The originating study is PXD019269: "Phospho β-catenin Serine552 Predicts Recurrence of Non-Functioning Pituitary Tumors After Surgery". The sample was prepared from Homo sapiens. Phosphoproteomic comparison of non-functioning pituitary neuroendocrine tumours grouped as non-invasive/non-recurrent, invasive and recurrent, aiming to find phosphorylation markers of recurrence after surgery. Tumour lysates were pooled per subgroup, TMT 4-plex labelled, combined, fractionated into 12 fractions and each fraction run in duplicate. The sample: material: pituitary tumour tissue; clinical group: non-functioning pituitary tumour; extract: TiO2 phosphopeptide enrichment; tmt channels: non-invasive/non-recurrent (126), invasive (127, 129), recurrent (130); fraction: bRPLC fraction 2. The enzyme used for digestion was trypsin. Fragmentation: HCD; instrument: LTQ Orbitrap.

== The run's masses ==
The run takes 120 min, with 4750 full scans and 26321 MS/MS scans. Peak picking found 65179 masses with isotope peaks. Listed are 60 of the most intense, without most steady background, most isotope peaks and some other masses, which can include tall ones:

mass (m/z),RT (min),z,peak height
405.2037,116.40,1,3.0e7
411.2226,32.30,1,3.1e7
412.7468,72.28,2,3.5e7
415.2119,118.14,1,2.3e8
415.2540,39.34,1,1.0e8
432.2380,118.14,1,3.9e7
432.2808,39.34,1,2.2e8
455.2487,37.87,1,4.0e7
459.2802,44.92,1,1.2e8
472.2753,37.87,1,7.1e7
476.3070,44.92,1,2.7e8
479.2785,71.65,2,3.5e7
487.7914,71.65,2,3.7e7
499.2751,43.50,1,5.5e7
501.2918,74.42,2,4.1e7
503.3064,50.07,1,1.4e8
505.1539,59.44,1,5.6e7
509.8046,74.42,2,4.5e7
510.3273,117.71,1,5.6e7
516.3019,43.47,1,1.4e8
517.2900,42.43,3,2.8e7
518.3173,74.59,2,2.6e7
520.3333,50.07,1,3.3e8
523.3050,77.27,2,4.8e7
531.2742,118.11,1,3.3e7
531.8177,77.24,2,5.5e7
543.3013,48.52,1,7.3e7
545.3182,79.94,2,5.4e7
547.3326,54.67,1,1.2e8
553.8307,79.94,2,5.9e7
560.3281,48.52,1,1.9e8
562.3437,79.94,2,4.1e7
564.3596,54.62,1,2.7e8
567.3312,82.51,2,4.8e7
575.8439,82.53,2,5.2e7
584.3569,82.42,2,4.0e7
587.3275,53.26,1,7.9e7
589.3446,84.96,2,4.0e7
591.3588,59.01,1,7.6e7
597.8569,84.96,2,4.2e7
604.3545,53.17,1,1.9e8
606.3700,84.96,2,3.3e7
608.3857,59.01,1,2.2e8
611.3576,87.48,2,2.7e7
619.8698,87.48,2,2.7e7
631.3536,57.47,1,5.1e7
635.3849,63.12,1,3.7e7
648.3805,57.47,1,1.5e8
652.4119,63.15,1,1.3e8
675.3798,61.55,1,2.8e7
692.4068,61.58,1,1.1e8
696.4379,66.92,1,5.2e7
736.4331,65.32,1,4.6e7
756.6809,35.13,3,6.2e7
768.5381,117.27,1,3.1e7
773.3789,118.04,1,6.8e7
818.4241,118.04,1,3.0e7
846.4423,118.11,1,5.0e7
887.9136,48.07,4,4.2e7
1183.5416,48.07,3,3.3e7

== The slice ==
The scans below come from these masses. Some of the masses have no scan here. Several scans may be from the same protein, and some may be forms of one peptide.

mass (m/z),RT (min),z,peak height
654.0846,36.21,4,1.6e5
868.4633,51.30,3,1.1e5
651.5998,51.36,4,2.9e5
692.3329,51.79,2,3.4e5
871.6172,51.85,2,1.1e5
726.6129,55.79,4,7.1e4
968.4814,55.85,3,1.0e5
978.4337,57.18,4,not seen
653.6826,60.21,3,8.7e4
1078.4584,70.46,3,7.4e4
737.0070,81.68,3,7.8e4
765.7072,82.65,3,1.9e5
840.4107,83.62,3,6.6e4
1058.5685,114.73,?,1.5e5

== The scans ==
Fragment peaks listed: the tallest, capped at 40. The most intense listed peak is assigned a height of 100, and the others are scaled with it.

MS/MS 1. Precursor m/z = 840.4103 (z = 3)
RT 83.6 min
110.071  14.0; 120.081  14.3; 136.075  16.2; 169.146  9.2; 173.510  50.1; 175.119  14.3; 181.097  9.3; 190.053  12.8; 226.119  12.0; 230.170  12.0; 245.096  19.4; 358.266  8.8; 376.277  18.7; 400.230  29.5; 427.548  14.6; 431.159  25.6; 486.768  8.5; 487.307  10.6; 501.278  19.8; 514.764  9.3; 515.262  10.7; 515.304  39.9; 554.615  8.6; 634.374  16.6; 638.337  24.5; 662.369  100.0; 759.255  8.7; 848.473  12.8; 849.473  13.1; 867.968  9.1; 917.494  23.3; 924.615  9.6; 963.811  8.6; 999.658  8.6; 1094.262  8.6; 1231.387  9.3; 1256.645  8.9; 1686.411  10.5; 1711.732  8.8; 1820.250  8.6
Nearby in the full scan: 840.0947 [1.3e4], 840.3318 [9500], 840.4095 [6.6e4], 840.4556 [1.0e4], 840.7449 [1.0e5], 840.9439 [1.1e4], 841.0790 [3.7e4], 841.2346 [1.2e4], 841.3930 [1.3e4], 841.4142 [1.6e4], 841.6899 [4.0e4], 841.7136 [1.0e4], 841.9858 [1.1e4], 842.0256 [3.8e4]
Labelled peaks:
m/z 175.119: y1
m/z 400.230: y3
m/z 501.278: y4
m/z 638.337: y5
m/z 848.473: y7
m/z 515.304: b3
m/z 662.369: b4
m/z 917.494: y8-H3PO4
m/z 358.266: a2
m/z 487.307: a3
m/z 634.374: a4
m/z 226.119: int. PQ
m/z 245.096: int. PM(ox)
m/z 431.159: int. PM(ox)AD
m/z 110.071: Imm-H
m/z 120.081: Imm-F
m/z 230.170: cleaved tag
m/z 849.473: y7 isotope
Sequences that fit:
#1 (tmt)-GVEFPM(ox)ADLDALS(ph)PIHTPQR	strong, 90%
From: TOM1-like protein 2 (TOM1L2, Q6ZVM7)

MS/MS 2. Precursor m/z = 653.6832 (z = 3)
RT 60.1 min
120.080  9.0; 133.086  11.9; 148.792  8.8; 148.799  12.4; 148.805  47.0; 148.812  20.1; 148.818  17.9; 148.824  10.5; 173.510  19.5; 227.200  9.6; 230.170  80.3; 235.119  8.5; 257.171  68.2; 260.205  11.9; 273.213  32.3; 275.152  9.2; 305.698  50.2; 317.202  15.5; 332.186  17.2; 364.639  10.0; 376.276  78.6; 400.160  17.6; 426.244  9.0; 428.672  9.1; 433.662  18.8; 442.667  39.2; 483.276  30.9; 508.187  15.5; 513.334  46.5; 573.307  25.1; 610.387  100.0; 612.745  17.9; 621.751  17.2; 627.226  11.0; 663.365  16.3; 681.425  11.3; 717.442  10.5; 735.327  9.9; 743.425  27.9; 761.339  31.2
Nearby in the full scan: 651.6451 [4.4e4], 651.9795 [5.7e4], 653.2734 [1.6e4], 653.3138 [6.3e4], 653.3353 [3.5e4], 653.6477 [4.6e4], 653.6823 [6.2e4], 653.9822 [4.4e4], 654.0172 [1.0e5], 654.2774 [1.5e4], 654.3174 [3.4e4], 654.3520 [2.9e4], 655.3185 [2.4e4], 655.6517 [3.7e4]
Labelled peaks:
m/z 376.276: y1
m/z 513.334: y2
m/z 257.171: y2^2
m/z 610.387: y3
m/z 305.698: y3^2
m/z 681.425: y4
m/z 317.202: b1
m/z 483.276: b3-H3PO4
m/z 761.339: b5-H2O
m/z 235.119: int. PH
m/z 230.170: cleaved tag
Sequences that fit:
#1 (tmt)-SPS(ph)PTLGESLAPHK(tmt)	strong, 90%
From: Pleckstrin homology-like domain family B member 1 (PHLDB1, Q86UU1)

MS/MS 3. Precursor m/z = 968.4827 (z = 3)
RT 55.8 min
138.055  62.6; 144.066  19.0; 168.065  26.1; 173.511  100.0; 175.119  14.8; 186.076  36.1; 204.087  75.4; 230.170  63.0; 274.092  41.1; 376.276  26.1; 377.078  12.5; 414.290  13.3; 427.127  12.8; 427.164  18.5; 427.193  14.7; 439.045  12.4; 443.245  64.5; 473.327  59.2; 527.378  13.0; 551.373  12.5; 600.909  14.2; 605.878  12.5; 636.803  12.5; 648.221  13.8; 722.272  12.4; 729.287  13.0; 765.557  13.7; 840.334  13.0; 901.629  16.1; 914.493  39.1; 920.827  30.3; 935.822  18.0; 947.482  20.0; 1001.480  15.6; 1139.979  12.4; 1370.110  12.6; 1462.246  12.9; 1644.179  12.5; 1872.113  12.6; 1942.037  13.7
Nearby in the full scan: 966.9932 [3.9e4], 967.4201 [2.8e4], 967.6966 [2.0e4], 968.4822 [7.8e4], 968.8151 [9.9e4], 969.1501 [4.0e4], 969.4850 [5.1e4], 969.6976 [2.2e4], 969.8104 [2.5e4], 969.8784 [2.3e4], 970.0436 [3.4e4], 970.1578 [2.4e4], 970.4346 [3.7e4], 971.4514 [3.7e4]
Labelled peaks:
m/z 376.276: y1
m/z 473.327: y2
m/z 901.629: y4
m/z 551.373: y6^2
m/z 600.909: y7^2
m/z 840.334: b6
m/z 443.245: b3-H3PO4
m/z 935.822: precursor-H3PO4^3
m/z 230.170: cleaved tag
Sequences that fit:
#1 (tmt)-SGS(ph)PSDNSGAEEM(ox)EVSLAK(tmt)PK(tmt)	moderate, 80%
#2 (tmt)-S(ph)GSPSDNSGAEEM(ox)EVSLAK(tmt)PK(tmt)	very weak, 5%
Too few site-determining ions to place the modification firmly.
From: RAC-alpha serine/threonine-protein kinase (AKT1, P31749)

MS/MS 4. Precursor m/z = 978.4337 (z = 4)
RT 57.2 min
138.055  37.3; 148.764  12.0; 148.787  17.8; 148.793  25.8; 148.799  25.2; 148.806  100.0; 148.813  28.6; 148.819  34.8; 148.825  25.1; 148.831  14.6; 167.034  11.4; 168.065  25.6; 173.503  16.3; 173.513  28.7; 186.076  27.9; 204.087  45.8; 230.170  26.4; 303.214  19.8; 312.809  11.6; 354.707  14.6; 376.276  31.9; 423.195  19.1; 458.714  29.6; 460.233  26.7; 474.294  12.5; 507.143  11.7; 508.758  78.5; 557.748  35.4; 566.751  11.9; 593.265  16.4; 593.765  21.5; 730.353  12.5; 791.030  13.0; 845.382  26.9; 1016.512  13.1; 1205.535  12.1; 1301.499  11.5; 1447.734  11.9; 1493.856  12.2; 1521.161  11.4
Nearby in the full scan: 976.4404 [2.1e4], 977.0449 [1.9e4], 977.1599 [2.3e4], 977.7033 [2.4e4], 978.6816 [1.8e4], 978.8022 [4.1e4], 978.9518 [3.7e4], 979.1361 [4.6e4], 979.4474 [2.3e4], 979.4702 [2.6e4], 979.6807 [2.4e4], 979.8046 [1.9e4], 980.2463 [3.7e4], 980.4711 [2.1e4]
Labelled peaks:
m/z 593.265: y10^2
m/z 230.170: cleaved tag
m/z 593.765: y10^2 isotope
Sequences that fit:
#1 (tmt)-DLNYC(cam)FSGMSDHRYGDGGSTFQSTTGHC(cam)VHMR via the M+1 peak	weak, 55%
#2 (tmt)-VWDYNYDDESDSDTEAAPRTSGGGYTM(ox)HGLTVR	very weak, 10%
The evidence is split between these peptides.
From: Heterogeneous nuclear ribonucleoprotein H (HNRNPH1, P31943), if the peptide is right

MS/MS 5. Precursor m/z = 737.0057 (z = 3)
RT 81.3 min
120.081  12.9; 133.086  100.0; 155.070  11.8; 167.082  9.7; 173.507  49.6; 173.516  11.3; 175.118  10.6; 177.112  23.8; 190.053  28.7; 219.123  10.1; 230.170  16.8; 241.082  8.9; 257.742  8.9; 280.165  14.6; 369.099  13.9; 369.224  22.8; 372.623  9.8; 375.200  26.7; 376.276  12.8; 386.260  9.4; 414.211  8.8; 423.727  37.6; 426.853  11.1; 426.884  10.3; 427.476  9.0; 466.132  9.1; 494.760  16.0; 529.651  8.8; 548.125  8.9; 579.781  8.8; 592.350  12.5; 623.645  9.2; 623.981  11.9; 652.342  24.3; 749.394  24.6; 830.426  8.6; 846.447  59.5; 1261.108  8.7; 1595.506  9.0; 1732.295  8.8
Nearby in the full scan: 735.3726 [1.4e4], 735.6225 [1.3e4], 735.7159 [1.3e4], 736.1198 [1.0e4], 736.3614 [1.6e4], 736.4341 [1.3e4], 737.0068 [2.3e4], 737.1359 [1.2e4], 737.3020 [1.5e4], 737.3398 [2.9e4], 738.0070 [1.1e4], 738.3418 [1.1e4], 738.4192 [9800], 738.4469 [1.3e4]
Labelled peaks:
m/z 175.118: y1
m/z 369.224: y3
m/z 652.342: y6
m/z 749.394: y7
m/z 375.200: y7^2
m/z 846.447: y8
m/z 423.727: y8^2
m/z 190.053: b1
m/z 241.082: b2-CH4SO
Sequences that fit:
#1 (ac)-M(ox)DPLS(ph)PPLC(cam)TLPPGPEPPR	moderate, 80%
#2 (ac)-M(ox)DPLSPPLC(cam)T(ph)LPPGPEPPR	very weak, 5%
Too few site-determining ions to place the modification firmly.
From: Protein PAXX (PAXX, Q9BUH6)

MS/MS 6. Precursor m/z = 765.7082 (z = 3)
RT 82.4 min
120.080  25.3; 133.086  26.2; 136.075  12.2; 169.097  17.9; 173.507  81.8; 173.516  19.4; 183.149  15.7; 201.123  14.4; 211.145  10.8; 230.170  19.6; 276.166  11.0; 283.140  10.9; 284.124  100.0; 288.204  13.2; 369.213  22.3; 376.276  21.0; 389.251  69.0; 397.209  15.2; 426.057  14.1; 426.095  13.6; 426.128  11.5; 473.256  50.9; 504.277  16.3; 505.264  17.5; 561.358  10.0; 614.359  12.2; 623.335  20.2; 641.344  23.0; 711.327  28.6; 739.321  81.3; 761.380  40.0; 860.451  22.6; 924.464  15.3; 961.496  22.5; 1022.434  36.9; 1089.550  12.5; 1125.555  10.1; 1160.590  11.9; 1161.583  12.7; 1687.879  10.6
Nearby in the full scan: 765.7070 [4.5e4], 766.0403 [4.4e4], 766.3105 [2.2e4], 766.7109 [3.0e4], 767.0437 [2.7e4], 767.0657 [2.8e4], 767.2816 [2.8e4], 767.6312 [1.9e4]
Labelled peaks:
m/z 276.166: y2
m/z 389.251: y3
m/z 504.277: y4
m/z 761.380: y6
m/z 860.451: y7
m/z 961.496: y8
m/z 1089.550: y9
m/z 1160.590: y10
m/z 739.321: b5
m/z 1022.434: b8
m/z 473.256: b3-H3PO4
m/z 641.344: b5-H3PO4
m/z 924.464: b8-H3PO4
m/z 711.327: a5
m/z 169.097: int. PA
m/z 201.123: int. TV
m/z 284.124: int. PAD
m/z 397.209: int. PADI
m/z 230.170: cleaved tag
Sequences that fit:
#1 (tmt)-SSS(ph)PAPADIAQTVQEDLRT	moderate, 70%
#2 (tmt)-SS(ph)SPAPADIAQTVQEDLRT	very weak, 20%
#3 (tmt)-S(ph)SSPAPADIAQTVQEDLRT	very weak, 5%
Too few site-determining ions to place the modification firmly.
From: Ras GTPase-activating protein-binding protein 1 (G3BP1, Q13283)

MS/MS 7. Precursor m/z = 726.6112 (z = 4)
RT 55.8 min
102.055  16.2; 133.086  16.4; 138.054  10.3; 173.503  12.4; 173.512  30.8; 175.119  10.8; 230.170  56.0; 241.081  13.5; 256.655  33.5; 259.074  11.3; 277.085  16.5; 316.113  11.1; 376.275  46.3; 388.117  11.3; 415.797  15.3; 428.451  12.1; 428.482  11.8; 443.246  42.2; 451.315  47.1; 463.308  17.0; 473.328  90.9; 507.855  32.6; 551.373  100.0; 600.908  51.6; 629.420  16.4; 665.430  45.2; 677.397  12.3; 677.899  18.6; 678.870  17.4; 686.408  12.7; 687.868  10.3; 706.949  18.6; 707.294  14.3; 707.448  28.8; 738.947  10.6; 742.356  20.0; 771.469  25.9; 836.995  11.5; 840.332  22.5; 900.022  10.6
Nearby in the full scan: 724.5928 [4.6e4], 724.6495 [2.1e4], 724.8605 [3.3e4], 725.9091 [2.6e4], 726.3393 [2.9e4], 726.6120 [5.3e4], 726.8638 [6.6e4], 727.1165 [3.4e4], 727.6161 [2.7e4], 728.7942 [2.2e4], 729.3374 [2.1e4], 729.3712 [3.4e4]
Labelled peaks:
m/z 376.275: y1
m/z 473.328: y2
m/z 415.797: y3^2
m/z 451.315: y4^2
m/z 507.855: y5^2
m/z 551.373: y6^2
m/z 600.908: y7^2
m/z 665.430: y8^2
m/z 738.947: y9^2
m/z 840.332: b6
m/z 706.949: y9-CH4SO^2
m/z 443.246: b3-H3PO4
m/z 707.294: b5-H2O
m/z 742.356: b6-H3PO4
m/z 259.074: int. EM(ox)-H2O
m/z 277.085: int. EM(ox)
m/z 629.420: int. SLAK(tmt)
m/z 102.055: Imm-E
m/z 230.170: cleaved tag
m/z 707.448: y9-CH4SO^2 isotope
Sequences that fit:
#1 (tmt)-SGS(ph)PSDNSGAEEM(ox)EVSLAK(tmt)PK(tmt)	strong, 90%
#2 (tmt)-S(ph)GSPSDNSGAEEM(ox)EVSLAK(tmt)PK(tmt)	very weak, 5%
Too few site-determining ions to place the modification firmly.
From: RAC-alpha serine/threonine-protein kinase (AKT1, P31749)

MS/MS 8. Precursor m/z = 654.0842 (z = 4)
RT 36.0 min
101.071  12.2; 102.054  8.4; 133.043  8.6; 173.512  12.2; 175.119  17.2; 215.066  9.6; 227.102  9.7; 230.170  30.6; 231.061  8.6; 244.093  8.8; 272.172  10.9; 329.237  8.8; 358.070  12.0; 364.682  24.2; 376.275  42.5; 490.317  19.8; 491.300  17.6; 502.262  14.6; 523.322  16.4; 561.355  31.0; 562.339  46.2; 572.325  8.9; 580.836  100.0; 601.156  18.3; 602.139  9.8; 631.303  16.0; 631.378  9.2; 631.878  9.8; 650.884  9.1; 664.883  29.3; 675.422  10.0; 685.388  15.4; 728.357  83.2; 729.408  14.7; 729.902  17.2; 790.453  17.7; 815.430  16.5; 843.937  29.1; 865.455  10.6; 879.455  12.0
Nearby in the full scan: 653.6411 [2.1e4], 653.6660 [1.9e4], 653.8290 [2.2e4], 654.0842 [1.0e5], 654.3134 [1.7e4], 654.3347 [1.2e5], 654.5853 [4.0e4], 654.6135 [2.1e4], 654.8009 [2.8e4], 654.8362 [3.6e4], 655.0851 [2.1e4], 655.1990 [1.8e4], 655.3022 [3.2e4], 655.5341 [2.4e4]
Labelled peaks:
m/z 175.119: y1
m/z 272.172: y2
m/z 502.262: y4
m/z 631.303: y5
m/z 728.357: y6
m/z 364.682: y6^2
m/z 329.237: b1
m/z 523.322: b6^2
m/z 580.836: b7^2
m/z 664.883: b9^2
m/z 729.408: b10^2
m/z 815.430: b12^2
m/z 843.937: b13^2
m/z 879.455: b14^2
m/z 572.325: b7-NH3^2
m/z 227.102: int. PE
m/z 244.093: int. DGA
m/z 101.071: Imm-Q
m/z 102.054: Imm-E
m/z 230.170: cleaved tag
Sequences that fit:
#1 (tmt)-VSQGSK(tmt)DPAEGDGAQPEETPR	very strong, 99%
From: Neutral alpha-glucosidase AB (GANAB, Q14697)

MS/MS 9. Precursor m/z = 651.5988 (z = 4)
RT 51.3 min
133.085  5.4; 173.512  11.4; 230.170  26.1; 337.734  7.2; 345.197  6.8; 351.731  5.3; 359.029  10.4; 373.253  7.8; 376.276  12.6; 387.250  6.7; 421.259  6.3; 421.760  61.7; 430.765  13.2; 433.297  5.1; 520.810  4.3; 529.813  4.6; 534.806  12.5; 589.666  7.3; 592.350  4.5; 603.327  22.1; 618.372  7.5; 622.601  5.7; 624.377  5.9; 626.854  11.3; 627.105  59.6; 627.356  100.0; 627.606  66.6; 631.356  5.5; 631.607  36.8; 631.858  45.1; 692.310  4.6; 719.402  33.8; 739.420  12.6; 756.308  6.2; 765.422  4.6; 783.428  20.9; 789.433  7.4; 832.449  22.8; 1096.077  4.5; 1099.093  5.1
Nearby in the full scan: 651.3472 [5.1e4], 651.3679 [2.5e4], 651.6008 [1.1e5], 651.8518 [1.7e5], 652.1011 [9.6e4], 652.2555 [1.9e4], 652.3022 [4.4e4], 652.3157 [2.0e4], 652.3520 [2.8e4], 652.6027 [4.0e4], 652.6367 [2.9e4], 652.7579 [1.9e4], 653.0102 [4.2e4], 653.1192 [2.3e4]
Labelled peaks:
m/z 376.276: y1
m/z 592.350: y3
m/z 739.420: y4
m/z 719.402: y8^2
m/z 832.449: y10^2
m/z 345.197: b1
m/z 351.731: b2^2
m/z 387.250: b3^2
m/z 421.760: b4-H3PO4^2
m/z 534.806: b6-H3PO4^2
m/z 627.105: precursor-H3PO4^4
m/z 230.170: cleaved tag
m/z 627.356: precursor-H3PO4^4 isotope
m/z 627.606: precursor-H3PO4^4 2nd isotope
Sequences that fit:
#1 (tmt)-DK(tmt)AS(ph)PEPEK(tmt)DFSEK(tmt)	very strong, 99%
From: MYND-type zinc finger-containing chromatin reader ZMYND8 (ZMYND8, Q9ULU4)

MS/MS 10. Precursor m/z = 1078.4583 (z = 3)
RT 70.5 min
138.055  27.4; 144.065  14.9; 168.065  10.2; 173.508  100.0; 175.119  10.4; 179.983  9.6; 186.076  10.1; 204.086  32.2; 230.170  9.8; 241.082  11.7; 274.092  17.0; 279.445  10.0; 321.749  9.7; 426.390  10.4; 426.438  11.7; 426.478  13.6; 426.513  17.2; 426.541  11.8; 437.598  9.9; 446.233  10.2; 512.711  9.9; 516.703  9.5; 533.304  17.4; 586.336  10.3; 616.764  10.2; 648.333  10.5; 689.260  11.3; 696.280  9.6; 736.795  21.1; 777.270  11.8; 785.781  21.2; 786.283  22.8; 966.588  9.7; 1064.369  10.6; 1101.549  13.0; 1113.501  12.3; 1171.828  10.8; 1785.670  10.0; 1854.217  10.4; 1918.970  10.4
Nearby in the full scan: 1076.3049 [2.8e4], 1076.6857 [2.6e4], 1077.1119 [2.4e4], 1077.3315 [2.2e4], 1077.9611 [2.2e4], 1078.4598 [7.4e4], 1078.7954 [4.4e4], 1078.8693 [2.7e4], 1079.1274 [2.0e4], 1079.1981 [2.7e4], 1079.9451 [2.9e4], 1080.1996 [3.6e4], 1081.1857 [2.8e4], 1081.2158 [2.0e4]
Labelled peaks:
m/z 175.119: y1
m/z 533.304: y5
m/z 648.333: y6
m/z 1101.549: y10
m/z 785.781: b11^2
m/z 736.795: b11-H3PO4^2
m/z 777.270: b11-NH3^2
m/z 230.170: cleaved tag
m/z 786.283: b11^2 isotope
Sequences that fit:
#1 (tmt)-AM(ox)DNHS(ph)DSEEELAAFC(cam)PQLDDSTVAR	weak, 40%
#2 (tmt)-AM(ox)DNHSDS(ph)EEELAAFC(cam)PQLDDSTVAR	very weak, 20%
Too few site-determining ions to place the modification firmly.
From: Reticulophagy regulator 3 (RETREG3, Q86VR2), if the peptide is right

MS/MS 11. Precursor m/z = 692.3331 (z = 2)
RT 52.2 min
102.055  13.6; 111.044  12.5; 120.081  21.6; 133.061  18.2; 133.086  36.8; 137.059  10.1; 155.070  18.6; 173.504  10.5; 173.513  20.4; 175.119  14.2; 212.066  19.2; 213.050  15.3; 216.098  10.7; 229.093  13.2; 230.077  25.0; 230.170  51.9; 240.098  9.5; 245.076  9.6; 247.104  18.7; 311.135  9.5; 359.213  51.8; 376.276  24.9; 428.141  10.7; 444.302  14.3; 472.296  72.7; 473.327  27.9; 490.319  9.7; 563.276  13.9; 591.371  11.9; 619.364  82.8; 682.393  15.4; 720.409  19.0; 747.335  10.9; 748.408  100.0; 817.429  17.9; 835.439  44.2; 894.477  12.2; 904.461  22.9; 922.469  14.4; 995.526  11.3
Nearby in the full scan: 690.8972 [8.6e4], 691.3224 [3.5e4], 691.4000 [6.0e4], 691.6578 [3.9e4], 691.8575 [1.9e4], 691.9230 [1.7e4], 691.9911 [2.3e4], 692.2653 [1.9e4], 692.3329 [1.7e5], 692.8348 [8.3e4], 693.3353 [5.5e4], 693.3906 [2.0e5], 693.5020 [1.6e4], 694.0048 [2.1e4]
Labelled peaks:
m/z 133.061: y1
m/z 247.104: y2
m/z 359.213: b1
m/z 472.296: b2
m/z 619.364: b3
m/z 748.408: b4
m/z 835.439: b5
m/z 922.469: b6
m/z 229.093: y2-H2O
m/z 230.077: y2-NH3
m/z 817.429: b5-H2O
m/z 904.461: b6-H2O
m/z 444.302: a2
m/z 591.371: a3
m/z 720.409: a4
m/z 894.477: a6
m/z 216.098: int. TN
m/z 102.055: Imm-E
m/z 120.081: Imm-F
m/z 230.170: cleaved tag
Sequences that fit:
#1 (tmt)-ELFESSTNNN	very strong, 99%
From: Unconventional myosin-VI (MYO6, Q9UM54)

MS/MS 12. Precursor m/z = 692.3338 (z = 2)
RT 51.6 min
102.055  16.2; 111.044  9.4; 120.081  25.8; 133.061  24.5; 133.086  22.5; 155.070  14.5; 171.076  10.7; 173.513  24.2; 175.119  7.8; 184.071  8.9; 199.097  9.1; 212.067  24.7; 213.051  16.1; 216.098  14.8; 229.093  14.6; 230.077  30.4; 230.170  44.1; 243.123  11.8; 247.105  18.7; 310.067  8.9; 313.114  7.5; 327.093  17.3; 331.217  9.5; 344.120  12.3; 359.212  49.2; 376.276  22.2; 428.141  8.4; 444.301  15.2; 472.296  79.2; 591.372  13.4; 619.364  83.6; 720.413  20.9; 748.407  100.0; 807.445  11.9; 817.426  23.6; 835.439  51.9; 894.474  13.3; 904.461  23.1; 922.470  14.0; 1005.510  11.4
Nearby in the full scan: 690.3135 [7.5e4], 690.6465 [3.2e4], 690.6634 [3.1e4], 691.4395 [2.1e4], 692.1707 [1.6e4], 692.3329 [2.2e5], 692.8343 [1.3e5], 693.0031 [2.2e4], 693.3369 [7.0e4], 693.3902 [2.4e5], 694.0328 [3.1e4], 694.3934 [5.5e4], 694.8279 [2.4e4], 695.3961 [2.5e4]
Same precursor as scan 11. Recurring here: scan 11's b1, b2, b3, b4, b5, b6, y1 and y2.
Labelled peaks:
m/z 133.061: y1
m/z 247.105: y2
m/z 359.212: b1
m/z 472.296: b2
m/z 619.364: b3
m/z 748.407: b4
m/z 835.439: b5
m/z 922.470: b6
m/z 229.093: y2-H2O
m/z 230.077: y2-NH3
m/z 344.120: y3-NH3
m/z 817.426: b5-H2O
m/z 904.461: b6-H2O
m/z 1005.510: b7-H2O
m/z 331.217: a1
m/z 444.301: a2
m/z 591.372: a3
m/z 720.413: a4
m/z 807.445: a5
m/z 894.474: a6
m/z 216.098: int. TN
m/z 102.055: Imm-E
m/z 120.081: Imm-F
m/z 230.170: cleaved tag
Sequences that fit:
#1 (tmt)-ELFESSTNNN	very strong, 99%
From: Unconventional myosin-VI (MYO6, Q9UM54)

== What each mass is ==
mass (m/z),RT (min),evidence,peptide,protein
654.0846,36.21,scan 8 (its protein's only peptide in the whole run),(tmt)-VSQGSK(tmt)DPAEGDGAQPEETPR,GANAB (rests on one peptide)
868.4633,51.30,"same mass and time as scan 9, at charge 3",(tmt)-DK(tmt)AS(ph)PEPEK(tmt)DFSEK(tmt),ZMYND8
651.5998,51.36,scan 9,(tmt)-DK(tmt)AS(ph)PEPEK(tmt)DFSEK(tmt),ZMYND8
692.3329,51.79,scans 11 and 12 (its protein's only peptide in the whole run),(tmt)-ELFESSTNNN,MYO6 (rests on one peptide)
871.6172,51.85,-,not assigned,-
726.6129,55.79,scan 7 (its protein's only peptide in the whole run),(tmt)-SGS(ph)PSDNSGAEEM(ox)EVSLAK(tmt)PK(tmt) (site uncertain),AKT1 (rests on one peptide)
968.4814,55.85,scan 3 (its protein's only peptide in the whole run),(tmt)-SGS(ph)PSDNSGAEEM(ox)EVSLAK(tmt)PK(tmt) (site uncertain),AKT1 (rests on one peptide)
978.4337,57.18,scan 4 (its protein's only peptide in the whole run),(tmt)-DLNYC(cam)FSGMSDHRYGDGGSTFQSTTGHC(cam)VHMR via the M+1 peak (uncertain),"HNRNPH1, if the peptide is right (rests on one peptide)"
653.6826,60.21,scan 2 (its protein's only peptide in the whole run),(tmt)-SPS(ph)PTLGESLAPHK(tmt),PHLDB1 (rests on one peptide)
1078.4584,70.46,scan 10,(tmt)-AM(ox)DNHS(ph)DSEEELAAFC(cam)PQLDDSTVAR (only a guess),"RETREG3, if the peptide is right"
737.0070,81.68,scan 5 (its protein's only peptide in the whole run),(ac)-M(ox)DPLS(ph)PPLC(cam)TLPPGPEPPR (site uncertain),PAXX (rests on one peptide)
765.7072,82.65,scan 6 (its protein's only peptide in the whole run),(tmt)-SSS(ph)PAPADIAQTVQEDLRT (site uncertain),G3BP1 (rests on one peptide)
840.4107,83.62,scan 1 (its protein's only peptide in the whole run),(tmt)-GVEFPM(ox)ADLDALS(ph)PIHTPQR,TOM1L2 (rests on one peptide)
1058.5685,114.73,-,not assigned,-